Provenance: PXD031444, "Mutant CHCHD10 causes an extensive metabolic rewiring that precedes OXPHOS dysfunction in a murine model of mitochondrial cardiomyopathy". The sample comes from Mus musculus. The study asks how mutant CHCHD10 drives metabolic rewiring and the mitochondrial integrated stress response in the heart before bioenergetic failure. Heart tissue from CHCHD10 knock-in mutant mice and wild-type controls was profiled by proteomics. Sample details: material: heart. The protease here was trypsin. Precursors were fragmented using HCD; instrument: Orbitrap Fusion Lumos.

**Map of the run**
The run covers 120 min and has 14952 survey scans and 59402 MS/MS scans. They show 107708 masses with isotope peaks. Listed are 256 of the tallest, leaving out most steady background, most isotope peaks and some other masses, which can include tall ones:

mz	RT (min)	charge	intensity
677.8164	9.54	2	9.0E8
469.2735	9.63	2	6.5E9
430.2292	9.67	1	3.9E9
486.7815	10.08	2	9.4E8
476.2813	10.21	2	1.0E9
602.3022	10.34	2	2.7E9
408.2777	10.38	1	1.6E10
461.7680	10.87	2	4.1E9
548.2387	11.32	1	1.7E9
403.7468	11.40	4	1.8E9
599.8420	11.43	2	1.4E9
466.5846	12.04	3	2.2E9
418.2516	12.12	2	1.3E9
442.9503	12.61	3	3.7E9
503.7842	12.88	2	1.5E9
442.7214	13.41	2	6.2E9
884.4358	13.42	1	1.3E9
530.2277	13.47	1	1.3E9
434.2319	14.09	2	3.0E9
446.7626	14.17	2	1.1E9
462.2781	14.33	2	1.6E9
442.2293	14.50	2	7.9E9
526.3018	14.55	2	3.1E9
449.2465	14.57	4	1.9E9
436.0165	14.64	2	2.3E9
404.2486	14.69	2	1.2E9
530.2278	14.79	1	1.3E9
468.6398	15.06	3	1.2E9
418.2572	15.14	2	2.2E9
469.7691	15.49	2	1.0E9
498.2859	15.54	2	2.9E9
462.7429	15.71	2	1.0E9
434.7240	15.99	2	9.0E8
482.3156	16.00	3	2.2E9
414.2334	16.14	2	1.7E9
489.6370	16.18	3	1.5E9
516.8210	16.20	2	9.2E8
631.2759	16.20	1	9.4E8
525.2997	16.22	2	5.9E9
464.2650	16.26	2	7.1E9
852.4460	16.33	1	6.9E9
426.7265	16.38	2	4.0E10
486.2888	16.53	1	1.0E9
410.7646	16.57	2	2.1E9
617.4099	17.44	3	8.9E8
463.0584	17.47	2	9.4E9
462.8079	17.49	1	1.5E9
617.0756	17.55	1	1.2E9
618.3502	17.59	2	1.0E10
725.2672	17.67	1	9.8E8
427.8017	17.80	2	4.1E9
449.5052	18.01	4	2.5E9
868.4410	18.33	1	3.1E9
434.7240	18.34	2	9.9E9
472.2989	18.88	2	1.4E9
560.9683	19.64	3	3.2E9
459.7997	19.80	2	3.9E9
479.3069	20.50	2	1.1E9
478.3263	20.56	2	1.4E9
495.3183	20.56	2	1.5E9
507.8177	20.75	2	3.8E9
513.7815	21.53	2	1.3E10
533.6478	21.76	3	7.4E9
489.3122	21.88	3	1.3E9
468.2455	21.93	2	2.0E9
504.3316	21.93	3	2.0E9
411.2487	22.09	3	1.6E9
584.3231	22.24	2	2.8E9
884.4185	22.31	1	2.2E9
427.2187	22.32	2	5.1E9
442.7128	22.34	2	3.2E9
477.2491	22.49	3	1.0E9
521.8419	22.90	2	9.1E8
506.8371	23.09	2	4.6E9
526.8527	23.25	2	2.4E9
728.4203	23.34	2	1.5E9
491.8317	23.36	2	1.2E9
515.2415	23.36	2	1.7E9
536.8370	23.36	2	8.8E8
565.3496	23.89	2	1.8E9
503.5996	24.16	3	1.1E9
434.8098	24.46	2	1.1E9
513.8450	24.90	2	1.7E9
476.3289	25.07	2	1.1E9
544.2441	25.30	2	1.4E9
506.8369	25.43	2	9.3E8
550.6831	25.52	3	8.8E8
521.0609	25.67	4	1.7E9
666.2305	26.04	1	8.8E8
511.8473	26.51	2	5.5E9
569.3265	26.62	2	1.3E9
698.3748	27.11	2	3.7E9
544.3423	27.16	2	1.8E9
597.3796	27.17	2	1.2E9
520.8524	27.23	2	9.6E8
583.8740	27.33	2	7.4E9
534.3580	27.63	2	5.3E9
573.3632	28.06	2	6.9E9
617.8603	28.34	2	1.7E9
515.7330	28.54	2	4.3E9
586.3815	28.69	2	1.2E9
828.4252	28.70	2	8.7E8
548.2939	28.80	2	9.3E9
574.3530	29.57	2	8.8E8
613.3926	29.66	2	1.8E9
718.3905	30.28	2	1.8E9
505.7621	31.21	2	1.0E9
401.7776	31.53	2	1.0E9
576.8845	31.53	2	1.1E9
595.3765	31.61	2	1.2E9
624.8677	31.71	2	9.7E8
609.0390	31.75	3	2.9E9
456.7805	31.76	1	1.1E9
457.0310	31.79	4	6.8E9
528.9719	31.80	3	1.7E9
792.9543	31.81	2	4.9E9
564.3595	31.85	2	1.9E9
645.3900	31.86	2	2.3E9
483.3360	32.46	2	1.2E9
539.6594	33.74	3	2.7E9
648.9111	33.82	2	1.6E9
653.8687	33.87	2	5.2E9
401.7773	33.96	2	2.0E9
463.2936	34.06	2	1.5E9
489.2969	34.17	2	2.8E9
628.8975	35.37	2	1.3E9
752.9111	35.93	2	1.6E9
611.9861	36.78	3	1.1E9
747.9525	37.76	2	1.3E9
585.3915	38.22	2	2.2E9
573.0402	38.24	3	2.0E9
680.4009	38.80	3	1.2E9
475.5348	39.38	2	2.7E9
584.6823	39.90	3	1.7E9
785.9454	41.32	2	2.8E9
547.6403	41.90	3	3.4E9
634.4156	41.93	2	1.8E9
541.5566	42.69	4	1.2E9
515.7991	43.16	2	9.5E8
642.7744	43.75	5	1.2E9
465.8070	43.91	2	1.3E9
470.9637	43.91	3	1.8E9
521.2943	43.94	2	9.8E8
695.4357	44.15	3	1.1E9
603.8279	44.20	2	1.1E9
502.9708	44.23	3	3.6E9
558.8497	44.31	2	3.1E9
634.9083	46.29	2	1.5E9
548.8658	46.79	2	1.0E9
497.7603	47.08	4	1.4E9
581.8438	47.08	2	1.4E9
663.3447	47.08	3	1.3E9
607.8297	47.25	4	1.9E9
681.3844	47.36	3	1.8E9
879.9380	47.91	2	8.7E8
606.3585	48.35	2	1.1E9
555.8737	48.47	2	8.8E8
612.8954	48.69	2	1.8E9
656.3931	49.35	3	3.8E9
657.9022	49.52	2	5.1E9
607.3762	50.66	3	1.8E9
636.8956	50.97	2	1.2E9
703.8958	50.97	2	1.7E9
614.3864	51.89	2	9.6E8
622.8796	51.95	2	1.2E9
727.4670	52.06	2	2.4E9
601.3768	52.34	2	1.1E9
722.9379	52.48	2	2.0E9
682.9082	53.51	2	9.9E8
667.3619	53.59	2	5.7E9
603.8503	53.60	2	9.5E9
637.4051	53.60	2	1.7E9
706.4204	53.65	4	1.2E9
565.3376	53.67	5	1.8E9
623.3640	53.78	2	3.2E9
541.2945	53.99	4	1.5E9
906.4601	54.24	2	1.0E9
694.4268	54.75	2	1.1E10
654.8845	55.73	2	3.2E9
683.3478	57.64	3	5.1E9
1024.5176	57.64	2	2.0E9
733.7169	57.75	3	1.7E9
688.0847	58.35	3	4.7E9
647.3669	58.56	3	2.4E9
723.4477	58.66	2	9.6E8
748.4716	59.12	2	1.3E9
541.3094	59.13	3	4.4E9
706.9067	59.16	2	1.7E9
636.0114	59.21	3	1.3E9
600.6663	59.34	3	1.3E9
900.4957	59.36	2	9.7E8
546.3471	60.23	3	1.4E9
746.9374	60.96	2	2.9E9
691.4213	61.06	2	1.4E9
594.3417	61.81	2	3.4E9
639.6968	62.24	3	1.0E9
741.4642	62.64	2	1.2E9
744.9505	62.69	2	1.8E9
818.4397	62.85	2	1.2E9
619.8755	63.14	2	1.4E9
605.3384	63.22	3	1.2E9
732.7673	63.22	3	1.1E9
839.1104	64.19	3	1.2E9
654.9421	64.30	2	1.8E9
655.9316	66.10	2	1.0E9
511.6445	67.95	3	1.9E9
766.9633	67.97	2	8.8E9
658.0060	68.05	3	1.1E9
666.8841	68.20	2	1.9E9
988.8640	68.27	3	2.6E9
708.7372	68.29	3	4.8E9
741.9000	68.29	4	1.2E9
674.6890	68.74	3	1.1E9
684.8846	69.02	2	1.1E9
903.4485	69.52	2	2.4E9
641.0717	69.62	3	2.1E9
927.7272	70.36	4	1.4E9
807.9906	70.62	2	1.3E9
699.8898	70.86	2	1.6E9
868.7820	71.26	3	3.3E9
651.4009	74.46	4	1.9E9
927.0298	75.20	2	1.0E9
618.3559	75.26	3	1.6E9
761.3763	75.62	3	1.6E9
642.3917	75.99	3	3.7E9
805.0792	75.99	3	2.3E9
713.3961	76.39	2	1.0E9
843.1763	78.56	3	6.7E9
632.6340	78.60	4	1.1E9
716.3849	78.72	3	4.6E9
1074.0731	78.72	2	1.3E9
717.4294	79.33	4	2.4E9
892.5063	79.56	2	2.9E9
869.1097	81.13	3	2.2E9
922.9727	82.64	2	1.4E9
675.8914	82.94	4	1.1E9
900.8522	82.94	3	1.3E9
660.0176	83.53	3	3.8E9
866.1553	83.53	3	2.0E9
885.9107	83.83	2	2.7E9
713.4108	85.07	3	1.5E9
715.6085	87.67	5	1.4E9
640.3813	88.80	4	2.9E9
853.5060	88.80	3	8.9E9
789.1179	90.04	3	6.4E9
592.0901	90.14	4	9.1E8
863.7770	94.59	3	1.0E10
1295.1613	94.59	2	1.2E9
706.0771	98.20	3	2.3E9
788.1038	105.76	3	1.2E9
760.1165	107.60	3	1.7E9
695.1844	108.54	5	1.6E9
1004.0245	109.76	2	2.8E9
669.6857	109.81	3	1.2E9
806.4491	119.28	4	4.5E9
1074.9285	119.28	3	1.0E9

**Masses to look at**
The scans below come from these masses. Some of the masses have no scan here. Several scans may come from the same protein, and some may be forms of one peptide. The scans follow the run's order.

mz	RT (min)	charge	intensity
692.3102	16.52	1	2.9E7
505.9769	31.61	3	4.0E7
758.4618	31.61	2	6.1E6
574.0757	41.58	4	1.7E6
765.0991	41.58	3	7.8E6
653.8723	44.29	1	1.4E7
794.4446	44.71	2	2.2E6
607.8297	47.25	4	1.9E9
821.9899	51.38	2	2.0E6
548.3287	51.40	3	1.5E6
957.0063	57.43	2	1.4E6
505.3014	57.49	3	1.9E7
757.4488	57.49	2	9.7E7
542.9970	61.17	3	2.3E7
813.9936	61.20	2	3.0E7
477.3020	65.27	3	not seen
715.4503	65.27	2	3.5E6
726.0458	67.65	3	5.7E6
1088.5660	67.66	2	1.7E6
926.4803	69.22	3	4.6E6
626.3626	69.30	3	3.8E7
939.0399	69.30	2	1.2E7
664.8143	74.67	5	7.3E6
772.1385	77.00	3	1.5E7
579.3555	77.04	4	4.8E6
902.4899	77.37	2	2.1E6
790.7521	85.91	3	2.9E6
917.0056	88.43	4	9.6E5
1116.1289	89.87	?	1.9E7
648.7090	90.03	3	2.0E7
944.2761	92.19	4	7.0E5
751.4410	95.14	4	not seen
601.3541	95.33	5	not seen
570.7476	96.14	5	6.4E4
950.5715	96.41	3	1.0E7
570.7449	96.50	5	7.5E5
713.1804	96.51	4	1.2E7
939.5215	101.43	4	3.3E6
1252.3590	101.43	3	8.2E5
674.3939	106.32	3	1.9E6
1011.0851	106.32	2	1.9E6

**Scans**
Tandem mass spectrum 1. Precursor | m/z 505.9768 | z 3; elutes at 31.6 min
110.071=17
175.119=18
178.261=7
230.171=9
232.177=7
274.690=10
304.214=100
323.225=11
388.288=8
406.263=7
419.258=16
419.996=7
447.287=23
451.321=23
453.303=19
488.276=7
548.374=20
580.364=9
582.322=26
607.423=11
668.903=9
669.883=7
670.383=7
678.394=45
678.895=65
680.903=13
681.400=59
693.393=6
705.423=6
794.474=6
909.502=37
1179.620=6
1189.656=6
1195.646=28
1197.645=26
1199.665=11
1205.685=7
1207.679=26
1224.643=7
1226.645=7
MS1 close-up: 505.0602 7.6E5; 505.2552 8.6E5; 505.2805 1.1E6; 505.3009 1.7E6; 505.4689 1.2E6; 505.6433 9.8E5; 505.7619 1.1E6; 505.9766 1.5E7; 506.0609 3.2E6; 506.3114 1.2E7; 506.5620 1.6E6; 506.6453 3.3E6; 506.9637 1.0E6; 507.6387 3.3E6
Peak labels: 175.119 is y1, 304.214 is y2++, 419.258 is b1, 582.322 is b2, 607.423 is y2, 705.423 is y3-NH3, 794.474 is b4, 909.502 is b5
Putative peptide: (+304.21)-NYVIDK(+304.21)R
Posterior probability: 0.99
Other candidates: -
From: Titin (Ttn, A2ASS6)

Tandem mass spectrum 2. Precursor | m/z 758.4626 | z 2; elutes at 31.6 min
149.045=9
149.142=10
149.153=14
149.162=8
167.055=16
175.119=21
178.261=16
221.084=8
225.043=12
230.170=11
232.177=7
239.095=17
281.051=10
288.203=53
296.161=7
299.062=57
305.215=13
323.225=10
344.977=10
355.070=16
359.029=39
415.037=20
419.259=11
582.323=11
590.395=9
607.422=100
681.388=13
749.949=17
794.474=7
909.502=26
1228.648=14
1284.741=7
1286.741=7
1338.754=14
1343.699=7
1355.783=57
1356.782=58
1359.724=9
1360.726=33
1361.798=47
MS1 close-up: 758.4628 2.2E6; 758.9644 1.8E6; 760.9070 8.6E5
Same neutral mass as scan 1, in a different charge state and at about the same time. Recurring here: that scan's b1, b2, b4, b5, y1 and y2.
Peak labels: 175.119 is y1, 305.215 is intact tag, 419.259 is b1, 582.323 is b2, 590.395 is y2-NH3, 607.422 is y2, 681.388 is b3, 749.949 is precursor-NH3++, 794.474 is b4, 909.502 is b5
Putative peptide: (+304.21)-NYVIDK(+304.21)R
Posterior probability: 0.99
Other candidates: -
From: Titin (Ttn, A2ASS6)

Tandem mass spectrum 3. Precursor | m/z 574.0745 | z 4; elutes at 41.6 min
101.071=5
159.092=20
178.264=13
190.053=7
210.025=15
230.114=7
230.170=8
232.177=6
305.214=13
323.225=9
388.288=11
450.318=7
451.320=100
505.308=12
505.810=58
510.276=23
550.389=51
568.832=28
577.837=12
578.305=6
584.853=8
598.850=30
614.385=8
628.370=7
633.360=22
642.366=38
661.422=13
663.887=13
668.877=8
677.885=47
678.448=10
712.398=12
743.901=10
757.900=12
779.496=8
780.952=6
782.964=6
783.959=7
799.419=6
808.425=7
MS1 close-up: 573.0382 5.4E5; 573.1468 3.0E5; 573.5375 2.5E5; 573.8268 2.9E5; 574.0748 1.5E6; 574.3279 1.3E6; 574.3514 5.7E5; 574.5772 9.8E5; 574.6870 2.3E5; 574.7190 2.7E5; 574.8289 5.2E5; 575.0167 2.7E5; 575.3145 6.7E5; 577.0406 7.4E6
Peak labels: 101.071 is immonium Q, 159.092 is immonium W, 230.114 is TQ internal, 305.214 is intact tag, 451.320 is y1, 505.810 is b4++, 550.389 is y2, 578.305 is b3, 598.850 is b5++, 633.360 is b6-H2O++, 642.366 is b6++, 661.422 is y3-NH3, 668.877 is b7-H2O++, 677.885 is b7++, 678.448 is y3, 757.900 is b8++, 779.496 is y4, 799.419 is b9-H2O++, 808.425 is b9++
Putative peptide: (+304.21)-GSEK(+304.21)WSAC(+57.02)TQVK(+304.21)
Posterior probability: 0.99
Other candidates: -
From: Titin (Ttn, A2ASS6)

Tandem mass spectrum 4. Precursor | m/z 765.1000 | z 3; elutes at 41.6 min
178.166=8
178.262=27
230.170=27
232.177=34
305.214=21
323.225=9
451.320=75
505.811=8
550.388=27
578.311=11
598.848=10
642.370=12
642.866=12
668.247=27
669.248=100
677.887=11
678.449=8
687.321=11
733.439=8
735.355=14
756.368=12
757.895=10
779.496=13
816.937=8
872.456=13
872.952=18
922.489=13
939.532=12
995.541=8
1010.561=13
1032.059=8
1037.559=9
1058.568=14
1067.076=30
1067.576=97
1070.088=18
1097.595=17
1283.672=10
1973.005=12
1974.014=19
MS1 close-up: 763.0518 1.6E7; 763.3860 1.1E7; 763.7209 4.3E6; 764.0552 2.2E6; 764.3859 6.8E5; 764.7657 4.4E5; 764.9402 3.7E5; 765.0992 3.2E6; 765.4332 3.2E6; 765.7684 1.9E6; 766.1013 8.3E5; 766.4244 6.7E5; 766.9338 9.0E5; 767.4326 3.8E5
The same neutral mass as scan 3, at another charge and at about the same time. Shared peaks include that scan's b5++, b6++, b7++, b8++, y1, y2, y3 and y4.
Peak labels: 305.214 is intact tag, 451.320 is y1, 505.811 is b4++, 550.388 is y2, 578.311 is b3, 598.848 is b5++, 642.370 is b6++, 642.866 is b6++ isotope, 677.887 is b7++, 678.449 is y3, 757.895 is b8++, 779.496 is y4, 872.456 is b10++, 872.952 is b10++ isotope, 922.489 is y5-NH3, 939.532 is y5, 1010.561 is y6, 1097.595 is y7, 1283.672 is y8
Putative peptide: (+304.21)-GSEK(+304.21)WSAC(+57.02)TQVK(+304.21)
Posterior probability: 0.99
Other candidates: -
From: Titin (Ttn, A2ASS6)

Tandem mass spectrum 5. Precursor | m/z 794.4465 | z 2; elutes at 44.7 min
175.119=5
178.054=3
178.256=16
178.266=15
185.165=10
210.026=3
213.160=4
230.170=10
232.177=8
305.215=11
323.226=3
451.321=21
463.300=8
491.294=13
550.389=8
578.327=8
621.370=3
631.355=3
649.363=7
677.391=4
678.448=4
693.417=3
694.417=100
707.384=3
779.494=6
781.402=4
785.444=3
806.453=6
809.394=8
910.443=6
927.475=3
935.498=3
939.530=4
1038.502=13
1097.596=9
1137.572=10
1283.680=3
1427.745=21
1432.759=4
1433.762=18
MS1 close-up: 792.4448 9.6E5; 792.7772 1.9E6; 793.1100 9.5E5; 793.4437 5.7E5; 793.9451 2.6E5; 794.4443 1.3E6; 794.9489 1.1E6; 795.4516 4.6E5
Relative to scan 3, this peptide measures about 705.39 Da lighter. Shared peaks include scan 3's y1, y2, y3 and y4.
Peak labels: 305.215 is intact tag, 451.321 is y1, 463.300 is a1, 491.294 is b1, 550.389 is y2, 578.327 is b2, 621.370 is a3, 631.355 is b3-H2O, 649.363 is b3, 678.448 is y3, 779.494 is y4, 781.402 is a4, 785.444 is precursor-H2O++, 809.394 is b4, 910.443 is b5, 939.530 is y5, 1038.502 is b6, 1097.596 is y7, 1137.572 is b7
Putative peptide: (+304.21)-WSAC(+57.02)TQVK(+304.21)
Posterior probability: 0.99
Other candidates: -
From: Titin (Ttn, A2ASS6)

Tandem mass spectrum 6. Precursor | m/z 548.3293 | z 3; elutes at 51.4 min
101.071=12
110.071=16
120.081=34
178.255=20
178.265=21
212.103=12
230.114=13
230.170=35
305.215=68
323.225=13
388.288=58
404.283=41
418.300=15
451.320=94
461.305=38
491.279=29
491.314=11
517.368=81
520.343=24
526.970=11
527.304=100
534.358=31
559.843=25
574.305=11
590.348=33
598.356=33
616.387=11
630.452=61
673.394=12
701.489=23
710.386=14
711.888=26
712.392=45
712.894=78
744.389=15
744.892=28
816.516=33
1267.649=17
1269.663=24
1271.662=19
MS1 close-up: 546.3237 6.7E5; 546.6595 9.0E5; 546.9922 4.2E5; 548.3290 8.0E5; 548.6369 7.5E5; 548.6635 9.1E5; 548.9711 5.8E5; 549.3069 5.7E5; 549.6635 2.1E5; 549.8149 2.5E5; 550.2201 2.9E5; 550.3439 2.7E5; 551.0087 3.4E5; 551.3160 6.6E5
Peak labels: 101.071 is immonium Q, 305.215 is intact tag, 404.283 is b1, 451.320 is y1, 517.368 is b2, 534.358 is y2-CH4SO, 598.356 is y2, 630.452 is b3, 701.489 is b4, 816.516 is b5
Putative peptide: (+304.21)-VLIADTQM(+15.99)K(+304.21)
Posterior probability: 0.99
Other candidates: -
From: Titin (Ttn, A2ASS6)

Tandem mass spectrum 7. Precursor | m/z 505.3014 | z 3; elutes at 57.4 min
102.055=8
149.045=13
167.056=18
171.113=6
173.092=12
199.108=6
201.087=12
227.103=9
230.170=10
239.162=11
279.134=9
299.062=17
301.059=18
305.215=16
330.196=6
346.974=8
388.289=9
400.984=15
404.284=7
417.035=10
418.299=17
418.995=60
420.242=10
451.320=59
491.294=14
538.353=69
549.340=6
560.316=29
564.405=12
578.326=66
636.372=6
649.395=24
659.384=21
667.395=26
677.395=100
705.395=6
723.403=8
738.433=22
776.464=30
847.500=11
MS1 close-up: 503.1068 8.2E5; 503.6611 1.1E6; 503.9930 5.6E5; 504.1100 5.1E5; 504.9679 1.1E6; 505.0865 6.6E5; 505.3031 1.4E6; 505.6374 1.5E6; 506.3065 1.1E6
Peak labels: 102.055 is immonium E, 171.113 is VA internal, 173.092 is AE-CO internal, 201.087 is AE internal, 305.215 is intact tag, 451.320 is y1, 491.294 is b1, 538.353 is y2, 560.316 is b2-H2O, 578.326 is b2, 649.395 is a3, 659.384 is b3-H2O, 667.395 is y3, 677.395 is b3, 738.433 is y4, 776.464 is b4, 847.500 is b5
Putative peptide: (+304.21)-WSVVAESK(+304.21)
Posterior probability: 0.99
Other candidates: -
From: Titin (Ttn, A2ASS6)

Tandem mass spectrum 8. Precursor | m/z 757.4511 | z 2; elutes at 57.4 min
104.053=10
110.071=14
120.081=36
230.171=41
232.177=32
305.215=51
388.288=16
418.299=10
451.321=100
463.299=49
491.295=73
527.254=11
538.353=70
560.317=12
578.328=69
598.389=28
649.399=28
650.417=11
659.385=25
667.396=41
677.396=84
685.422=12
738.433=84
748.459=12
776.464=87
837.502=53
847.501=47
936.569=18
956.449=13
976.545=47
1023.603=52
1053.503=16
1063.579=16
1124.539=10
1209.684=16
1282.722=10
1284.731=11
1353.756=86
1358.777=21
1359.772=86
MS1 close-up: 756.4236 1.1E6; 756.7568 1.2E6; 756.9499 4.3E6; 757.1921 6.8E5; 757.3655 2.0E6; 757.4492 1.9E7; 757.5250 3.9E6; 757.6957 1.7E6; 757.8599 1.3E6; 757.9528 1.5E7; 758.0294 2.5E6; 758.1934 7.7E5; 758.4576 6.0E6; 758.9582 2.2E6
Same neutral mass as scan 7, at another charge and at about the same time. The peaks in common include scan 7's b2, b3, b4, b5, y1, y2, y3 and y4.
Peak labels: 305.215 is intact tag, 451.321 is y1, 463.299 is a1, 491.295 is b1, 538.353 is y2, 560.317 is b2-H2O, 578.328 is b2, 649.399 is a3, 659.385 is b3-H2O, 667.396 is y3, 677.396 is b3, 738.433 is y4, 776.464 is b4, 837.502 is y5, 847.501 is b5, 936.569 is y6, 976.545 is b6, 1023.603 is y7, 1063.579 is b7
Putative peptide: (+304.21)-WSVVAESK(+304.21)
Posterior probability: 0.99
Other candidates: -
From: Titin (Ttn, A2ASS6)

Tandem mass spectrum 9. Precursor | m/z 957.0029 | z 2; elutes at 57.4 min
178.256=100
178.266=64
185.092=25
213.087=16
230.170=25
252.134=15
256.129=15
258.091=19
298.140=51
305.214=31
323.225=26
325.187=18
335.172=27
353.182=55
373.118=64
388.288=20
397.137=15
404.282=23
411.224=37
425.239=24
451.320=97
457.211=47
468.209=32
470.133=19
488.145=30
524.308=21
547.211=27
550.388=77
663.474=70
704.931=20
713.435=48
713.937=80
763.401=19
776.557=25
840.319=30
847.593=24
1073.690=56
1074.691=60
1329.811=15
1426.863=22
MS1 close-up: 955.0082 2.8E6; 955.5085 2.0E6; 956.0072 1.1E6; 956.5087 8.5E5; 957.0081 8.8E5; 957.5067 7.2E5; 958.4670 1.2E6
Peak labels: 185.092 is a2, 213.087 is b2, 252.134 is PPG internal, 256.129 is PGT internal, 258.091 is PC(+57.02) internal, 298.140 is PEA internal, 305.214 is intact tag, 353.182 is PPGT internal, 373.118 is b3, 411.224 is PEAI internal, 451.320 is y1, 470.133 is b4-H2O, 488.145 is b4, 524.308 is PEAII internal, 550.388 is y2, 663.474 is y3, 713.435 is y11++, 713.937 is y11++ isotope, 776.557 is y4, 840.319 is b8, 847.593 is y5, 1073.690 is y7, 1074.691 is y7 isotope
Putative peptide: DPC(+57.02)DPPGTPEAIIVK(+304.21)
Posterior probability: 0.99
Other candidates: -
From: Titin (Ttn, A2ASS6)

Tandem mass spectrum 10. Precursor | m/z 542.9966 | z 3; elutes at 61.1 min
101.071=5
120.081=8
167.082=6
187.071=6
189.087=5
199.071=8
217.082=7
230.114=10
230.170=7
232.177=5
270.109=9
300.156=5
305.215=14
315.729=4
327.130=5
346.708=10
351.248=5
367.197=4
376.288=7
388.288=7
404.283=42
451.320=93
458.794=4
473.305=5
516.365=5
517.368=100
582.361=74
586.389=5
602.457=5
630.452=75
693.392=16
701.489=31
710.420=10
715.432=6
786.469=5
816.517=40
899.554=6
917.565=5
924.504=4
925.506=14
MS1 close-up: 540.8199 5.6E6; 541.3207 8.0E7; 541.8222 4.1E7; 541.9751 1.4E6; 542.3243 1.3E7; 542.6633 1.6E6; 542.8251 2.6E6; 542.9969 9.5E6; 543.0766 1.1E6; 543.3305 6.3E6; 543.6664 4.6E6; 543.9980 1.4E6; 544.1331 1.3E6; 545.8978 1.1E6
Compared with scan 6, the neutral mass is about 16.00 Da lighter. Recurring here: that scan's b1, b2, b3, b4, b5 and y1. Moved by the same mass: scan 6's y2 to 582.361.
Peak labels: 101.071 is immonium Q, 187.071 is AD internal, 189.087 is DT-CO internal, 199.071 is DT-H2O internal, 217.082 is DT internal, 230.114 is TQ internal, 300.156 is IAD internal, 305.215 is intact tag, 376.288 is a1, 404.283 is b1, 451.320 is y1, 517.368 is b2, 582.361 is y2, 602.457 is a3, 630.452 is b3, 693.392 is y3-NH3, 701.489 is b4, 710.420 is y3, 816.517 is b5, 899.554 is b6-H2O, 917.565 is b6
Putative peptide: (+304.21)-VLIADTQMK(+304.21)
Posterior probability: 0.99
Other candidates: -
From: Titin (Ttn, A2ASS6)

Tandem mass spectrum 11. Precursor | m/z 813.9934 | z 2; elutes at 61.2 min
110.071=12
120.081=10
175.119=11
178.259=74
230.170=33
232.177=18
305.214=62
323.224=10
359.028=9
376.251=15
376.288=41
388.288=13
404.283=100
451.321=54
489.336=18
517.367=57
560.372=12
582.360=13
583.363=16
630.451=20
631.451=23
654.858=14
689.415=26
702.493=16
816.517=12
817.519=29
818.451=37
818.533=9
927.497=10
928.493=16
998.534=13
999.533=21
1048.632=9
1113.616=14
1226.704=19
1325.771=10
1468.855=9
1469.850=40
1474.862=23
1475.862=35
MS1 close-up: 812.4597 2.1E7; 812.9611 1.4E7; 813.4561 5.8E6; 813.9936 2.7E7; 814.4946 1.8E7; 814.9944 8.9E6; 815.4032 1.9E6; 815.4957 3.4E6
Same neutral mass as scan 10, at another charge and at about the same time. The peaks in common include that scan's b1, b2, b3, b5, y1 and y2.
Peak labels: 305.214 is intact tag, 376.288 is a1, 404.283 is b1, 451.321 is y1, 517.367 is b2, 582.360 is y2, 630.451 is b3, 816.517 is b5
Putative peptide: (+304.21)-VLIADTQMK(+304.21)
Posterior probability: 0.99
Other candidates: -
From: Titin (Ttn, A2ASS6)

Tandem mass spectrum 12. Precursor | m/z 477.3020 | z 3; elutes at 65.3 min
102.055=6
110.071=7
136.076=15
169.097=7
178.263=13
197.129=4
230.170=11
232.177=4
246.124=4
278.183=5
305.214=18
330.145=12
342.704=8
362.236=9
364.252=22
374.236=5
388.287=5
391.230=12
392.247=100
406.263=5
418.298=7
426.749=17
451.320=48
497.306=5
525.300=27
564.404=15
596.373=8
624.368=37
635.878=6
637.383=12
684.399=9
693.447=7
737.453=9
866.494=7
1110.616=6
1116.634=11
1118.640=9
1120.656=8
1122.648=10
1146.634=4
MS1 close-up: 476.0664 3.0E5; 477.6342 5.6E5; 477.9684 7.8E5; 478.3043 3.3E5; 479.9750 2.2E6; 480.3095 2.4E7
Peak labels: 102.055 is immonium E, 136.076 is immonium Y, 305.214 is intact tag, 362.236 is b1, 451.320 is y1, 497.306 is a2, 525.300 is b2, 564.404 is y2, 596.373 is a3, 624.368 is b3, 693.447 is y3, 737.453 is b4, 866.494 is b5
Putative peptide: (+304.21)-GYVIELK(+304.21)
Posterior probability: 0.99
Other candidates: -
From: Titin (Ttn, A2ASS6)

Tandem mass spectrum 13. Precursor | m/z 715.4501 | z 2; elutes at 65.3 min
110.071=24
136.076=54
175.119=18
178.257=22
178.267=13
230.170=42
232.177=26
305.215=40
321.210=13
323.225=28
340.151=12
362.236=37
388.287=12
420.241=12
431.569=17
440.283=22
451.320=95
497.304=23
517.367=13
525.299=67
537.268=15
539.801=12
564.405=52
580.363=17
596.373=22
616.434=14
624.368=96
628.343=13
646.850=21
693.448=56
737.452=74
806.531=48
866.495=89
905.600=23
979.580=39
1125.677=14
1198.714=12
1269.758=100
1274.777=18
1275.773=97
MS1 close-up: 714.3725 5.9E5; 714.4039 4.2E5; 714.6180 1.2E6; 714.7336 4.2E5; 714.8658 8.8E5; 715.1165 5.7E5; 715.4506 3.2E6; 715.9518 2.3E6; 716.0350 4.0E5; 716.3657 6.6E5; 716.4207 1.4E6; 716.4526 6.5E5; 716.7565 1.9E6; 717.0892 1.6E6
The same neutral mass as scan 12, in a different charge state and at about the same time. Shared peaks include scan 12's b1, b2, b3, b4, b5, y1, y2 and y3.
Peak labels: 136.076 is immonium Y, 305.215 is intact tag, 362.236 is b1, 451.320 is y1, 497.304 is a2, 525.299 is b2, 564.405 is y2, 596.373 is a3, 624.368 is b3, 693.448 is y3, 737.452 is b4, 806.531 is y4, 866.495 is b5, 905.600 is y5, 979.580 is b6
Putative peptide: (+304.21)-GYVIELK(+304.21)
Posterior probability: 0.99
Other candidates: -
From: Titin (Ttn, A2ASS6)

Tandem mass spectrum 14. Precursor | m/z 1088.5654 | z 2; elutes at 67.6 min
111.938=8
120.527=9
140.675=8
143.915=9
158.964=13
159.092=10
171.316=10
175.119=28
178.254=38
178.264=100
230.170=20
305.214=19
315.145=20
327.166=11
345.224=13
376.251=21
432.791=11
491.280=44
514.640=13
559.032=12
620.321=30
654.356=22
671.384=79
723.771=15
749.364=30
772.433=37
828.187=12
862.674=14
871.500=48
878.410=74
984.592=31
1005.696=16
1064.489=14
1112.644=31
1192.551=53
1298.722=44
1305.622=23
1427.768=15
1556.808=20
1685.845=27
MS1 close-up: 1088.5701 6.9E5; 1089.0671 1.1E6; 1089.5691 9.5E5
Peak labels: 159.092 is immonium W, 175.119 is y1, 305.214 is intact tag, 315.145 is WQ internal, 327.166 is TPQ internal, 345.224 is y3, 376.251 is b1, 491.280 is b2, 620.321 is b3, 654.356 is y6-NH3, 671.384 is y6, 749.364 is b4, 772.433 is y7, 871.500 is y8, 878.410 is b5, 984.592 is y9, 1064.489 is b6, 1112.644 is y10, 1192.551 is b7, 1298.722 is y11, 1305.622 is b8, 1427.768 is y12, 1556.808 is y13, 1685.845 is y14
Putative peptide: (+304.21)-ADEEEWQIVTPQTGLR
Posterior probability: 0.99
Other candidates: -
From: Titin (Ttn, A2ASS6)

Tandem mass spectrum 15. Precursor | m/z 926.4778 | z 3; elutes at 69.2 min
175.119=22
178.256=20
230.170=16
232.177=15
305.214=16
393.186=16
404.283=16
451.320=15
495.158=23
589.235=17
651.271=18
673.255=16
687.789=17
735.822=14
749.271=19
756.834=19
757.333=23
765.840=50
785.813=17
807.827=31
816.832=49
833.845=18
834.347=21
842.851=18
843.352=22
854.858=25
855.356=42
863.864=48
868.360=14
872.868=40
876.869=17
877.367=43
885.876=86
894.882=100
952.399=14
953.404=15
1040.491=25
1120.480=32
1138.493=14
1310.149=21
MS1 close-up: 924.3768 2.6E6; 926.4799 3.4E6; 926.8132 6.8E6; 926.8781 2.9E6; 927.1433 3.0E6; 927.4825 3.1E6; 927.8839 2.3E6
Peak labels: 175.119 is y1, 305.214 is intact tag, 877.367 is y6-H2O, 952.399 is y7, 953.404 is y7 isotope
Putative peptide: (+304.21)-NTFK(+304.21)IENLQEGC(+57.02)SYYFR
Posterior probability: 0.60
Other candidates: -
From: Titin (Ttn, A2ASS6), if the peptide is right

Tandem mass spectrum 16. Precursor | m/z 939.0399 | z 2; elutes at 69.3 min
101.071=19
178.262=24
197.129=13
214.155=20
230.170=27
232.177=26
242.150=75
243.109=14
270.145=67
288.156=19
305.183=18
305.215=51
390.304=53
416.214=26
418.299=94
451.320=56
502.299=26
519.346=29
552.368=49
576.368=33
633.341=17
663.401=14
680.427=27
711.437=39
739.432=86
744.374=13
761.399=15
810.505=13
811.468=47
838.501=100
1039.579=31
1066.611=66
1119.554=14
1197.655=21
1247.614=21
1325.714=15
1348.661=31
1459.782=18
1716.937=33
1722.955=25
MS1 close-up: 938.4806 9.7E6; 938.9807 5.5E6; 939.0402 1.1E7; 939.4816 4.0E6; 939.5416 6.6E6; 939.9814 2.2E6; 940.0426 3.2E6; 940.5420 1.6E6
Peak labels: 101.071 is immonium Q, 305.215 is intact tag, 390.304 is a1, 418.299 is b1, 451.320 is y1, 519.346 is b2, 552.368 is y2, 576.368 is b3, 663.401 is y3-NH3, 680.427 is y3, 711.437 is a4, 739.432 is b4, 810.505 is a5, 811.468 is y4, 838.501 is b5, 1039.579 is y6, 1066.611 is b7, 1197.655 is b8, 1325.714 is b9, 1459.782 is y10
Putative peptide: (+304.21)-ITGYVVEMQTK(+304.21)
Posterior probability: 0.99
Other candidates: -
From: Titin (Ttn, A2ASS6)

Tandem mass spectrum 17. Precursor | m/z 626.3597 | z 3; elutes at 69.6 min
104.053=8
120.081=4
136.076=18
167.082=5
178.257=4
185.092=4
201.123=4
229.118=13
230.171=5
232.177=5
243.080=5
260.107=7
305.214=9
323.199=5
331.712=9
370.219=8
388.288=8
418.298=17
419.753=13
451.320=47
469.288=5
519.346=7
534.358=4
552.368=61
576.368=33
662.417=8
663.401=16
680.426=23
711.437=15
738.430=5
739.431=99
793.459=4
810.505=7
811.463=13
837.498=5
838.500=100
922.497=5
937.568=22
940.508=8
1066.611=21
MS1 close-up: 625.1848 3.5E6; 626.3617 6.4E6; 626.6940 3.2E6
The same neutral mass as scan 16, at another charge and at about the same time. Shared peaks include scan 16's b3, b4, b5, b7, y1, y2, y3 and y4.
Peak labels: 104.053 is immonium M, 136.076 is immonium Y, 201.123 is VE-CO internal, 229.118 is VE internal, 260.107 is MQ internal, 305.214 is intact tag, 331.712 is y3-H2O++, 418.298 is b1, 451.320 is y1, 519.346 is b2, 534.358 is y2-H2O, 552.368 is y2, 576.368 is b3, 662.417 is y3-H2O, 663.401 is y3-NH3, 680.426 is y3, 711.437 is a4, 739.431 is b4, 793.459 is y4-H2O, 810.505 is a5, 811.463 is y4, 838.500 is b5, 922.497 is y5-H2O, 937.568 is b6, 940.508 is y5, 1066.611 is b7
Putative peptide: (+304.21)-ITGYVVEMQTK(+304.21)
Posterior probability: 0.99
Other candidates: -
From: Titin (Ttn, A2ASS6)

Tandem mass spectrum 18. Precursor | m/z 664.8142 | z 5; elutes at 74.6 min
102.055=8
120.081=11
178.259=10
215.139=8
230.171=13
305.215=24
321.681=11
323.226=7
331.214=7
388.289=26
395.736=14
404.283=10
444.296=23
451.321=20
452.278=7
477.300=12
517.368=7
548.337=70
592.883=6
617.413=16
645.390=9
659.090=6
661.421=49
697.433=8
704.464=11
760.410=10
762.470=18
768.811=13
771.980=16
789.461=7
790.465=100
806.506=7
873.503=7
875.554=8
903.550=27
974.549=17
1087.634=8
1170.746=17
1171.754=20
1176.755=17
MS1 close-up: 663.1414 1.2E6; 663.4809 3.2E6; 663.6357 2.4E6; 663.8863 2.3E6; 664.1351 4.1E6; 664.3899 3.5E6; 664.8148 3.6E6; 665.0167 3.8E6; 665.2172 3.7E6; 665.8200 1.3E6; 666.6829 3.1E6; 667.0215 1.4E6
Peak labels: 102.055 is immonium E, 215.139 is IT internal, 305.215 is intact tag, 444.296 is y7+++, 451.321 is y1, 477.300 is b2, 548.337 is b3, 617.413 is y6++, 645.390 is DK(+304.21)P internal, 659.090 is y10+++, 661.421 is b4, 697.433 is y11+++, 704.464 is y4, 762.470 is a5, 768.811 is y13+++, 771.980 is y9++, 790.465 is b5, 806.506 is y14+++, 875.554 is a6, 903.550 is b6
Putative peptide: (+304.21)-TAAIEIITLDK(+304.21)PDPPK(+304.21)GPVK(+304.21)
Posterior probability: 0.99
Other candidates: -
From: Titin (Ttn, A2ASS6)

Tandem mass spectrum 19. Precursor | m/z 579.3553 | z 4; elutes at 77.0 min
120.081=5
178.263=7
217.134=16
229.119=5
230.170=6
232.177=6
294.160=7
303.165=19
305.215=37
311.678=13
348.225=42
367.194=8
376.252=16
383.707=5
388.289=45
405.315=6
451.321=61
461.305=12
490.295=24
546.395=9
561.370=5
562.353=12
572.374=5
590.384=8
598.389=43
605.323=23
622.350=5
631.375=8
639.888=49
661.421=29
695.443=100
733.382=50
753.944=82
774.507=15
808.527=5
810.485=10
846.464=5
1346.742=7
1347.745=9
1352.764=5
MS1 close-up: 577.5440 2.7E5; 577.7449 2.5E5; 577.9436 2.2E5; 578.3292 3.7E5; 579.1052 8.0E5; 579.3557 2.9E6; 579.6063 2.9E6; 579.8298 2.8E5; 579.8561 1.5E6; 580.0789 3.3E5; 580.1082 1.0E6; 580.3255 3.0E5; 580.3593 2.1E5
Peak labels: 120.081 is immonium F, 229.119 is ID internal, 305.215 is intact tag, 348.225 is y3++, 376.252 is b1, 451.321 is y1, 490.295 is b2, 546.395 is LK(+304.21) internal, 598.389 is y2, 605.323 is b3, 631.375 is b6-NH3++, 639.888 is b6++, 661.421 is K(+304.21)ID internal, 695.443 is y3, 733.382 is b4, 753.944 is b8++, 774.507 is LK(+304.21)ID internal, 808.527 is y4, 810.485 is b9++, 846.464 is b5
Putative peptide: (+304.21)-ANDQLK(+304.21)IDIPFK(+304.21)
Posterior probability: 0.99
Other candidates: -
From: Titin (Ttn, A2ASS6)

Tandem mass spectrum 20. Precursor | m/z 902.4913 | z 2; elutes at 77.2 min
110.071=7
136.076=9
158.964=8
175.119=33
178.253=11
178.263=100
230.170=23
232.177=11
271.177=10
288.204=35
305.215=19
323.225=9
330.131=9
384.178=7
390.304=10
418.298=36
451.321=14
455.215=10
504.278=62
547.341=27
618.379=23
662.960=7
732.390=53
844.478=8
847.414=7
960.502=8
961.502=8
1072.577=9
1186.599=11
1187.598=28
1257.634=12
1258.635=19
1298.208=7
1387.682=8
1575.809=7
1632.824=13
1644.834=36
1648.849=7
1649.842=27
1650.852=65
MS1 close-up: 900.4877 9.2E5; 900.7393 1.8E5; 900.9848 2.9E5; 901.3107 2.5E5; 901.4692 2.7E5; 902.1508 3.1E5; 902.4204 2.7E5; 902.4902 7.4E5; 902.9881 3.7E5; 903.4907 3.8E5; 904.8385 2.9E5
Peak labels: 175.119 is y1, 271.177 is y2-NH3, 288.204 is y2, 305.215 is intact tag, 390.304 is a1, 418.298 is b1, 455.215 is PELD internal, 504.278 is y4, 547.341 is b2, 618.379 is b3, 732.390 is y6, 844.478 is b5, 847.414 is y7, 960.502 is y8, 961.502 is y8 isotope, 1072.577 is b7, 1186.599 is y10, 1257.634 is y11
Putative peptide: (+304.21)-LEAPELDLDSELR
Posterior probability: 0.99
Other candidates: -
From: Titin (Ttn, A2ASS6)

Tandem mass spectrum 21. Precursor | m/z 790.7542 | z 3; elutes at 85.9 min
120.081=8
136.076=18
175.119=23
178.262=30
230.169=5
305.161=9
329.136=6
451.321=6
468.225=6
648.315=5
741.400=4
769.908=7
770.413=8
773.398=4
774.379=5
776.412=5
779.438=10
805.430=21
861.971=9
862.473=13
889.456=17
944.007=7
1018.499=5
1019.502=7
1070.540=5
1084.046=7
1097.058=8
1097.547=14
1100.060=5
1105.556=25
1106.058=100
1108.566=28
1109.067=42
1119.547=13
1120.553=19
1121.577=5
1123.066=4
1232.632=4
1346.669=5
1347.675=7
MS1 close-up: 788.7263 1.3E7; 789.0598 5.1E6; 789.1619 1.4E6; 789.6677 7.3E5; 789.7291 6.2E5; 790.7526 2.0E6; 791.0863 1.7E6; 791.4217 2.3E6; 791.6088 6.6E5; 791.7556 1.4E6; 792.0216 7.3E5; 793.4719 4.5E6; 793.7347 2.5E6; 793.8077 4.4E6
Peak labels: 120.081 is immonium F, 136.076 is immonium Y, 175.119 is y1, 305.161 is y2-NH3, 468.225 is y3-NH3, 648.315 is y4, 741.400 is b10++, 769.908 is b11++, 770.413 is b11++ isotope, 779.438 is b4-NH3, 805.430 is b12++, 861.971 is b13++, 862.473 is b13++ isotope, 889.456 is y7, 1018.499 is y8, 1019.502 is y8 isotope, 1119.547 is y9, 1232.632 is y10, 1346.669 is y11, 1347.675 is y11 isotope
Putative peptide: (+304.21)-TSFRVENLTEGAIYYFR
Posterior probability: 0.99
Other candidates: -
From: Titin (Ttn, A2ASS6)

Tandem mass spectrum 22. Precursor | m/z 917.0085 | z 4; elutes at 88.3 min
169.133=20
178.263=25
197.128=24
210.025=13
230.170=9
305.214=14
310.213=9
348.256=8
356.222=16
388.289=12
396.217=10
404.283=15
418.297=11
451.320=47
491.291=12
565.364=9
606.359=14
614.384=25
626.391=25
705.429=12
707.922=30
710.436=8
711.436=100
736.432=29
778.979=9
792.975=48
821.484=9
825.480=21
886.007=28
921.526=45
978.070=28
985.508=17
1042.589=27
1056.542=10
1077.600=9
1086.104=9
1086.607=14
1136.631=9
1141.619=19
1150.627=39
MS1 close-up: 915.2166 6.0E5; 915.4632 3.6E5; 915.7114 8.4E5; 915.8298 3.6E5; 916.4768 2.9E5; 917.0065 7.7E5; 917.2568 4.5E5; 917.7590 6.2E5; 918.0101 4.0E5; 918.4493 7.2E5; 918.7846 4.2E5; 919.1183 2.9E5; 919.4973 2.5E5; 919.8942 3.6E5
Peak labels: 169.133 is PV-CO internal, 197.128 is PV internal, 305.214 is intact tag, 310.213 is PVI internal, 356.222 is y3++, 404.283 is b1, 451.320 is y1, 606.359 is b3, 614.384 is y2, 626.391 is b6++, 705.429 is b4, 707.922 is b7++, 711.436 is y3, 736.432 is b8++, 792.975 is b9++, 821.484 is b10++, 825.480 is y4, 886.007 is b11++, 921.526 is b12++, 978.070 is b13++, 985.508 is y5, 1042.589 is b14++, 1056.542 is y6, 1077.600 is b15-NH3++, 1086.104 is b15++, 1086.607 is b15++ isotope, 1141.619 is b16-H2O++, 1150.627 is b16++
Putative peptide: (+304.21)-VMAVNK(+304.21)YGIGEALESEPVIAC(+57.02)NPYK(+304.21)
Posterior probability: 0.99
Other candidates: -
From: Titin (Ttn, A2ASS6)

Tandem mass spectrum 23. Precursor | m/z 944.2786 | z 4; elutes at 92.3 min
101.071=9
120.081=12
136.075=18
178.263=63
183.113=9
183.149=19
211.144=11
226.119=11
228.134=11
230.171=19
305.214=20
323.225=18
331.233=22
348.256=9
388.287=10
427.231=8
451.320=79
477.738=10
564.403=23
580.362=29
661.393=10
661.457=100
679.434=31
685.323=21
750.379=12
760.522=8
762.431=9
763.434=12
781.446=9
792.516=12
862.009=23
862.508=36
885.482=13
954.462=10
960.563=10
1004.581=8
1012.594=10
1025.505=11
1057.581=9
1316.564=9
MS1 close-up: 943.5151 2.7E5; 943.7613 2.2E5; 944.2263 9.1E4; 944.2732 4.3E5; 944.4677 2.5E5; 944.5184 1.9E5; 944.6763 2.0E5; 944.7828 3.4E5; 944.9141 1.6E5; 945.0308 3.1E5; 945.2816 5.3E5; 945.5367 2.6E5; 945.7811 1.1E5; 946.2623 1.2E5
Peak labels: 101.071 is immonium Q, 136.075 is immonium Y, 305.214 is intact tag, 451.320 is y1, 580.362 is y2, 661.393 is b3, 679.434 is y3, 762.431 is b4, 763.434 is b4 isotope, 792.516 is y4, 862.009 is b9++, 862.508 is b9++ isotope, 1012.594 is y6
Putative peptide: (+304.21)-NEITLQWTK(+304.21)PVYDGGSM(+15.99)ITGYIVEK(+304.21) picked at isotope +3
Posterior probability: 0.80
Other candidates: (+304.21)-NEITLQWTK(+304.21)P(+15.99)VYDGGSMITGYIVEK(+304.21) picked at isotope +3 (0.05)
The peaks do not settle the modification site.
From: Titin (Ttn, A2ASS6)

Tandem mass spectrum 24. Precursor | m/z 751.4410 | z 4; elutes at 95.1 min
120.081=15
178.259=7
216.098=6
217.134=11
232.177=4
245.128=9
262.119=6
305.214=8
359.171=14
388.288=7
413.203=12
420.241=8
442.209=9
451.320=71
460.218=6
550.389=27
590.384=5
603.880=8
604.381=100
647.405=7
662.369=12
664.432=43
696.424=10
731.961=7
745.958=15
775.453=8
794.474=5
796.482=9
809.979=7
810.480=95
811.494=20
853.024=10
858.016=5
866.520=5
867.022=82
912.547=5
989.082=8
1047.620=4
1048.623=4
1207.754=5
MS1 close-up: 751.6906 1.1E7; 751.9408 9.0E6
Peak labels: 120.081 is immonium F, 216.098 is NT internal, 217.134 is PF-CO internal, 245.128 is PF internal, 262.119 is FN internal, 305.214 is intact tag, 359.171 is PFN internal, 413.203 is PSVE internal, 420.241 is b1, 451.320 is y1, 460.218 is PFNT internal, 550.389 is y2, 604.381 is b5++, 647.405 is y3-NH3, 662.369 is b3, 664.432 is y3, 696.424 is b7++, 745.958 is b8++, 775.453 is b4, 794.474 is y4-NH3, 810.480 is b9++, 811.494 is y4, 858.016 is b10-H2O++, 867.022 is b10++, 912.547 is y5, 989.082 is b12++, 1207.754 is b5
Putative peptide: (+304.21)-DIEIK(+304.21)PSVELPFNTFNVK(+304.21)
Posterior probability: 0.99
Other candidates: -
From: Titin (Ttn, A2ASS6)

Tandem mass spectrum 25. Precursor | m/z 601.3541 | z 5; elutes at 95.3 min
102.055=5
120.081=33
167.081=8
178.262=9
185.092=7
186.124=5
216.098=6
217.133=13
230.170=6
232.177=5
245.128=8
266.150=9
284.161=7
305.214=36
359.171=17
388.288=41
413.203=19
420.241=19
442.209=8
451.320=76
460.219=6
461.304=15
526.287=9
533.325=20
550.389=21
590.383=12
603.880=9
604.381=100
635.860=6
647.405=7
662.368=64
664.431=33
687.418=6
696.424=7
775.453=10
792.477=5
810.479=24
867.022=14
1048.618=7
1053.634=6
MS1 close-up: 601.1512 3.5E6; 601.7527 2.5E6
The same neutral mass as scan 24, at another charge and at about the same time. The peaks in common include that scan's b4, b5++, b7++, b9++, b10++, y1, y2 and y3.
Peak labels: 102.055 is immonium E, 120.081 is immonium F, 167.081 is PS-H2O internal, 185.092 is PS internal, 216.098 is NT internal, 217.133 is PF-CO internal, 245.128 is PF internal, 266.150 is PSV-H2O internal, 284.161 is PSV internal, 305.214 is intact tag, 359.171 is PFN internal, 413.203 is PSVE internal, 420.241 is b1, 451.320 is y1, 460.219 is PFNT internal, 526.287 is PSVEL internal, 533.325 is b2, 550.389 is y2, 604.381 is b5++, 635.860 is y8++, 647.405 is y3-NH3, 662.368 is b3, 664.431 is y3, 687.418 is b7-H2O++, 696.424 is b7++, 775.453 is b4, 810.479 is b9++, 867.022 is b10++
Putative peptide: (+304.21)-DIEIK(+304.21)PSVELPFNTFNVK(+304.21)
Posterior probability: 0.99
Other candidates: -
From: Titin (Ttn, A2ASS6)

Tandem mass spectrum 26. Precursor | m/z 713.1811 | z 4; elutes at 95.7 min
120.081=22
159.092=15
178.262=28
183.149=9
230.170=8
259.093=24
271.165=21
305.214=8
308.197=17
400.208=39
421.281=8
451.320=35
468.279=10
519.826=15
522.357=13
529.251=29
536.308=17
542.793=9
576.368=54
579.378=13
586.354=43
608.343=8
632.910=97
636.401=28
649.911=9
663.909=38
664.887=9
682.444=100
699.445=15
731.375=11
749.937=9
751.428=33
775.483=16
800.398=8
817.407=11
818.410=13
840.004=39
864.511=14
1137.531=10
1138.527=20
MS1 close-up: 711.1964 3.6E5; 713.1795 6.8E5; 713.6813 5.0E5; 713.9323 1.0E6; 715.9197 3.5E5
Peak labels: 159.092 is immonium W, 305.214 is intact tag, 308.197 is PPI internal, 421.281 is PPII internal, 451.320 is y1, 519.826 is b4++, 522.357 is y2, 536.308 is PPIID internal, 576.368 is b5++, 579.378 is y3, 586.354 is y9++, 632.910 is b6++, 636.401 is y4, 682.444 is b7++, 751.428 is y5, 775.483 is b8++, 840.004 is b9++, 864.511 is y6
Putative peptide: (+304.21)-K(+304.21)DSVLLVWEPPIIDGGAK(+304.21)
Posterior probability: 0.99
Other candidates: -
From: Titin (Ttn, A2ASS6)

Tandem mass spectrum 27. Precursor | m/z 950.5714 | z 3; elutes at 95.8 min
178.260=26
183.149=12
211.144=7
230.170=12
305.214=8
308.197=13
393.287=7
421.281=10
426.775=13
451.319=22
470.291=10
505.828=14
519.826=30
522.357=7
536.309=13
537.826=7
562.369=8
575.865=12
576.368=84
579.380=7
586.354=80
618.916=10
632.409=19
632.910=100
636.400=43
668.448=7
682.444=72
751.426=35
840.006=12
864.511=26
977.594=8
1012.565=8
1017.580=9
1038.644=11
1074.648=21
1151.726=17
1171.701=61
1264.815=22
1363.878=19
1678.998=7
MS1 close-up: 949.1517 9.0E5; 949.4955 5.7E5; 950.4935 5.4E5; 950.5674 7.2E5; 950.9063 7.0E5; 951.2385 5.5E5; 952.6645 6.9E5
Same neutral mass as scan 26, at another charge and at about the same time. The peaks in common include that scan's b9++, y1, y2, y3, y4, y5, y6 and y9++.
Peak labels: 183.149 is PI-CO internal, 211.144 is PI internal, 305.214 is intact tag, 308.197 is PPI internal, 421.281 is PPII internal, 426.775 is b2++, 451.319 is y1, 470.291 is b3++, 519.826 is b4++, 522.357 is y2, 536.309 is PPIID internal, 537.826 is y8++, 576.368 is b5++, 579.380 is y3, 586.354 is y9++, 632.910 is b6++, 636.400 is y4, 682.444 is b7++, 751.426 is y5, 840.006 is b9++, 864.511 is y6, 977.594 is y7, 1038.644 is b4, 1074.648 is y8, 1151.726 is b5, 1171.701 is y9, 1264.815 is b6, 1363.878 is b7, 1678.998 is b9
Putative peptide: (+304.21)-K(+304.21)DSVLLVWEPPIIDGGAK(+304.21)
Posterior probability: 0.99
Other candidates: -
From: Titin (Ttn, A2ASS6)

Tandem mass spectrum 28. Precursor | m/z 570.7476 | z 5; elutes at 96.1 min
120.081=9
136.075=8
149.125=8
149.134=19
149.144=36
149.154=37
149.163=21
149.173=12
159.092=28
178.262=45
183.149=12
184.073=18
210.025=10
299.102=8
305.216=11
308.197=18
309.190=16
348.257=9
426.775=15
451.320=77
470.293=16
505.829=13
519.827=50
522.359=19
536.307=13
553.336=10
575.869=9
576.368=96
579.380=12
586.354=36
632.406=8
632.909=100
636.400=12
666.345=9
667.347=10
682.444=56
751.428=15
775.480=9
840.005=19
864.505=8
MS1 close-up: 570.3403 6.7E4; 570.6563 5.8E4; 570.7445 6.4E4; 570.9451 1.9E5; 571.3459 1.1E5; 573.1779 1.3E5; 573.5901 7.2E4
The same neutral mass as scan 26, at another charge and at about the same time. Shared peaks include that scan's b9++, y1, y2, y3, y4, y5, y6 and y9++.
Peak labels: 159.092 is immonium W, 305.216 is intact tag, 308.197 is PPI internal, 426.775 is b2++, 451.320 is y1, 470.293 is b3++, 519.827 is b4++, 522.359 is y2, 536.307 is PPIID internal, 576.368 is b5++, 579.380 is y3, 586.354 is y9++, 632.909 is b6++, 636.400 is y4, 682.444 is b7++, 751.428 is y5, 775.480 is b8++, 840.005 is b9++, 864.505 is y6
Putative peptide: (+304.21)-K(+304.21)DSVLLVWEPPIIDGGAK(+304.21)
Posterior probability: 0.99
Other candidates: -
From: Titin (Ttn, A2ASS6)

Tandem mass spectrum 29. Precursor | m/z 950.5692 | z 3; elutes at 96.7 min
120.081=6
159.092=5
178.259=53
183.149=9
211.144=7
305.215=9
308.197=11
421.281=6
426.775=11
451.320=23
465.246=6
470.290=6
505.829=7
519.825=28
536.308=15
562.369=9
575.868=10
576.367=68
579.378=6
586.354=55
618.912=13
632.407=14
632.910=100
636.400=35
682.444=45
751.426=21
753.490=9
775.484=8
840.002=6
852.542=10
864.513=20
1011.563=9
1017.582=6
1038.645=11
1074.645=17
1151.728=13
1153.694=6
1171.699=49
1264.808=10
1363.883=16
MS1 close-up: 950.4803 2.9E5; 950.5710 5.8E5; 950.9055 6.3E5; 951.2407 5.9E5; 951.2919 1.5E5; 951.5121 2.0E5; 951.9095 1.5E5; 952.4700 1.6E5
The same precursor as scan 27. Recurring here: scan 27's y1, y3, y4, y5, y6, y8, y9 and y9++.
Peak labels: 159.092 is immonium W, 183.149 is PI-CO internal, 211.144 is PI internal, 305.215 is intact tag, 308.197 is PPI internal, 421.281 is PPII internal, 426.775 is b2++, 451.320 is y1, 470.290 is b3++, 519.825 is b4++, 536.308 is PPIID internal, 576.367 is b5++, 579.378 is y3, 586.354 is y9++, 632.910 is b6++, 636.400 is y4, 682.444 is b7++, 751.426 is y5, 775.484 is b8++, 840.002 is b9++, 852.542 is b2, 864.513 is y6, 1038.645 is b4, 1074.645 is y8, 1151.728 is b5, 1153.694 is y9-H2O, 1171.699 is y9, 1264.808 is b6, 1363.883 is b7
Putative peptide: (+304.21)-K(+304.21)DSVLLVWEPPIIDGGAK(+304.21)
Posterior probability: 0.99
Other candidates: -
From: Titin (Ttn, A2ASS6)

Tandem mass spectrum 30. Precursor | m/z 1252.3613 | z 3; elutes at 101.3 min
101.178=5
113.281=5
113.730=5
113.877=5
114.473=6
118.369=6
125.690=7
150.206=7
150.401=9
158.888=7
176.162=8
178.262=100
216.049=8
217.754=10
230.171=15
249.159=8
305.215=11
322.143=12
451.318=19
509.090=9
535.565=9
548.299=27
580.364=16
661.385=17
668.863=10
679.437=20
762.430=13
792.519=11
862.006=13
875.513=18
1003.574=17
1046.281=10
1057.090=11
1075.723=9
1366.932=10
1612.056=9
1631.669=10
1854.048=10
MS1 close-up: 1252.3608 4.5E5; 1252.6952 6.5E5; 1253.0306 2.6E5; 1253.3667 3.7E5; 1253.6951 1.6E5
Peak labels: 305.215 is intact tag, 451.318 is y1, 548.299 is b2, 580.364 is y2, 661.385 is b3, 679.437 is y3, 762.430 is b4, 792.519 is y4, 862.006 is b9++, 875.513 is b5, 1003.574 is b6
Putative peptide: (+304.21)-NEITLQWTK(+304.21)PVYDGGSMITGYIVEK(+304.21)
Posterior probability: 0.90
Other candidates: -
From: Titin (Ttn, A2ASS6)

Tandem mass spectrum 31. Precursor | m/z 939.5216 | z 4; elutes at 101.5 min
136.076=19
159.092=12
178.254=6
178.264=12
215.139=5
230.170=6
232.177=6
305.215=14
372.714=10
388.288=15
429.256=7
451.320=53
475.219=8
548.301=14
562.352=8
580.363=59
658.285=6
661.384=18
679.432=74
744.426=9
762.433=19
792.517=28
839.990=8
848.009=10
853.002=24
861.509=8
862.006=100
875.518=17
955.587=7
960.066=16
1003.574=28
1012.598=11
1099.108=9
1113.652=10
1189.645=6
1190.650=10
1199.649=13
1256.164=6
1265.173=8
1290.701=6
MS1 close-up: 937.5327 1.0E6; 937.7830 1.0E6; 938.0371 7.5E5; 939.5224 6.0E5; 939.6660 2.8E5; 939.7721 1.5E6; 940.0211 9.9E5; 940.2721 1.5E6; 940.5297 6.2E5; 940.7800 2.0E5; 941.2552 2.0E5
Same neutral mass as scan 30, at another charge and at about the same time. Recurring here: that scan's b4, b5, b6, b9++, y1, y2, y3 and y4.
Peak labels: 136.076 is immonium Y, 159.092 is immonium W, 215.139 is IT internal, 305.215 is intact tag, 451.320 is y1, 475.219 is PVYD internal, 548.301 is b2, 562.352 is y2-H2O, 580.363 is y2, 661.384 is b3, 679.432 is y3, 744.426 is b4-H2O, 762.433 is b4, 792.517 is y4, 853.002 is b9-H2O++, 862.006 is b9++, 875.518 is b5, 955.587 is y5, 960.066 is b11++, 1003.574 is b6, 1012.598 is y6, 1099.108 is b13++, 1113.652 is y7, 1189.645 is b7, 1190.650 is b16-H2O++, 1199.649 is b16++, 1256.164 is b17-H2O++, 1265.173 is b17++, 1290.701 is b8
Putative peptide: (+304.21)-NEITLQWTK(+304.21)PVYDGGSMITGYIVEK(+304.21)
Posterior probability: 0.99
Other candidates: -
From: Titin (Ttn, A2ASS6)

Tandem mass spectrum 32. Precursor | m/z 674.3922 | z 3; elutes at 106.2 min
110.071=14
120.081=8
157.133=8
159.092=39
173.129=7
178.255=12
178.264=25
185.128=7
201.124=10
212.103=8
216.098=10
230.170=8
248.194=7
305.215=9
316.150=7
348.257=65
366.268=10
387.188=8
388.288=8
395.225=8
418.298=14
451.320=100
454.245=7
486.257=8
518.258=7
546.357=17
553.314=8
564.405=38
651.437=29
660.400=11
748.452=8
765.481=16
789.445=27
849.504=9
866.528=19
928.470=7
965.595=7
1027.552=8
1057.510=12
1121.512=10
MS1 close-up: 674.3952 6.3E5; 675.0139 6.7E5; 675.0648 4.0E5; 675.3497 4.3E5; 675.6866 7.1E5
Peak labels: 157.133 is a2, 159.092 is immonium W, 173.129 is TV-CO internal, 185.128 is b2, 201.124 is TV internal, 216.098 is TN internal, 305.215 is intact tag, 316.150 is SEV internal, 387.188 is VASE internal, 451.320 is y1, 454.245 is b4-H2O, 553.314 is b5-H2O, 564.405 is y2, 651.437 is y3, 748.452 is y4-NH3, 765.481 is y4, 849.504 is y5-NH3, 866.528 is y5, 965.595 is y6
Putative peptide: LAWTVVASEVVTNSLK(+304.21)
Posterior probability: 0.90
Other candidates: -
From: Titin (Ttn, A2ASS6)

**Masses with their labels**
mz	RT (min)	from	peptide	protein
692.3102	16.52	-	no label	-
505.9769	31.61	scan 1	(+304.21)-NYVIDK(+304.21)R	Ttn
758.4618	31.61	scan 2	(+304.21)-NYVIDK(+304.21)R	Ttn
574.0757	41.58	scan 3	(+304.21)-GSEK(+304.21)WSAC(+57.02)TQVK(+304.21)	Ttn
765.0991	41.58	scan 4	(+304.21)-GSEK(+304.21)WSAC(+57.02)TQVK(+304.21)	Ttn
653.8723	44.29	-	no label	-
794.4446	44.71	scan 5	(+304.21)-WSAC(+57.02)TQVK(+304.21)	Ttn
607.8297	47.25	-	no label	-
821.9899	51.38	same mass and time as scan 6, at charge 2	(+304.21)-VLIADTQM(+15.99)K(+304.21)	Ttn
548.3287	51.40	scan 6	(+304.21)-VLIADTQM(+15.99)K(+304.21)	Ttn
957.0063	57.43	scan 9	DPC(+57.02)DPPGTPEAIIVK(+304.21)	Ttn
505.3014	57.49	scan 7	(+304.21)-WSVVAESK(+304.21)	Ttn
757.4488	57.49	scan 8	(+304.21)-WSVVAESK(+304.21)	Ttn
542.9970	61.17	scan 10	(+304.21)-VLIADTQMK(+304.21)	Ttn
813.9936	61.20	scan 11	(+304.21)-VLIADTQMK(+304.21)	Ttn
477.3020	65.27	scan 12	(+304.21)-GYVIELK(+304.21)	Ttn
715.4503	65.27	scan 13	(+304.21)-GYVIELK(+304.21)	Ttn
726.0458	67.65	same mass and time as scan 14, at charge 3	(+304.21)-ADEEEWQIVTPQTGLR	Ttn
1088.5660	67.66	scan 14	(+304.21)-ADEEEWQIVTPQTGLR	Ttn
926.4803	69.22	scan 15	(+304.21)-NTFK(+304.21)IENLQEGC(+57.02)SYYFR (uncertain)	Ttn, if the peptide is right
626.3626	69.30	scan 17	(+304.21)-ITGYVVEMQTK(+304.21)	Ttn
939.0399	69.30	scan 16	(+304.21)-ITGYVVEMQTK(+304.21)	Ttn
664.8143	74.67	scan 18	(+304.21)-TAAIEIITLDK(+304.21)PDPPK(+304.21)GPVK(+304.21)	Ttn
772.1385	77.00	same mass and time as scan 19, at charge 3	(+304.21)-ANDQLK(+304.21)IDIPFK(+304.21)	Ttn
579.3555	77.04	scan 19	(+304.21)-ANDQLK(+304.21)IDIPFK(+304.21)	Ttn
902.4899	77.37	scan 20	(+304.21)-LEAPELDLDSELR	Ttn
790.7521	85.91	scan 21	(+304.21)-TSFRVENLTEGAIYYFR	Ttn
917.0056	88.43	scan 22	(+304.21)-VMAVNK(+304.21)YGIGEALESEPVIAC(+57.02)NPYK(+304.21)	Ttn
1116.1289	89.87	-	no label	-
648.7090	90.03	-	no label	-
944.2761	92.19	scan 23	(+304.21)-NEITLQWTK(+304.21)PVYDGGSM(+15.99)ITGYIVEK(+304.21) picked at isotope +3 (site uncertain)	Ttn
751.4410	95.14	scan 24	(+304.21)-DIEIK(+304.21)PSVELPFNTFNVK(+304.21)	Ttn
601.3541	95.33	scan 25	(+304.21)-DIEIK(+304.21)PSVELPFNTFNVK(+304.21)	Ttn
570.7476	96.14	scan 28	(+304.21)-K(+304.21)DSVLLVWEPPIIDGGAK(+304.21)	Ttn
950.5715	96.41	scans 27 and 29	(+304.21)-K(+304.21)DSVLLVWEPPIIDGGAK(+304.21)	Ttn
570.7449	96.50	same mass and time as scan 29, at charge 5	(+304.21)-K(+304.21)DSVLLVWEPPIIDGGAK(+304.21)	Ttn
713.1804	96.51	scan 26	(+304.21)-K(+304.21)DSVLLVWEPPIIDGGAK(+304.21)	Ttn
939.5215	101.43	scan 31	(+304.21)-NEITLQWTK(+304.21)PVYDGGSMITGYIVEK(+304.21)	Ttn
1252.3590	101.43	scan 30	(+304.21)-NEITLQWTK(+304.21)PVYDGGSMITGYIVEK(+304.21)	Ttn
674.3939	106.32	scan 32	LAWTVVASEVVTNSLK(+304.21)	Ttn
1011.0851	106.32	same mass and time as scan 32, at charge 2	LAWTVVASEVVTNSLK(+304.21)	Ttn

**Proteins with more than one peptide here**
- Scans 1, 2, 3, 4, 5, 6, 7, 8, 9, 10, 11, 12, 13, 14, 16, 17, 18, 19, 20, 21, 22, 23, 24, 25, 26, 27, 28, 29, 30, 31 and 32: 18 peptides of Titin (Ttn, A2ASS6). These scans cover residues 25101-25120, 25308-25322, 25324-25348, 25553-25568, 25750-25765, 25808-25820, 25918-25935, 25938-25944, 25961-25977, 26048-26055, 26665-26689, 26825-26831, 27116-27138, 27179-27208 and 27428-27436 of its 35213 residues. Scan 15 may belong here too.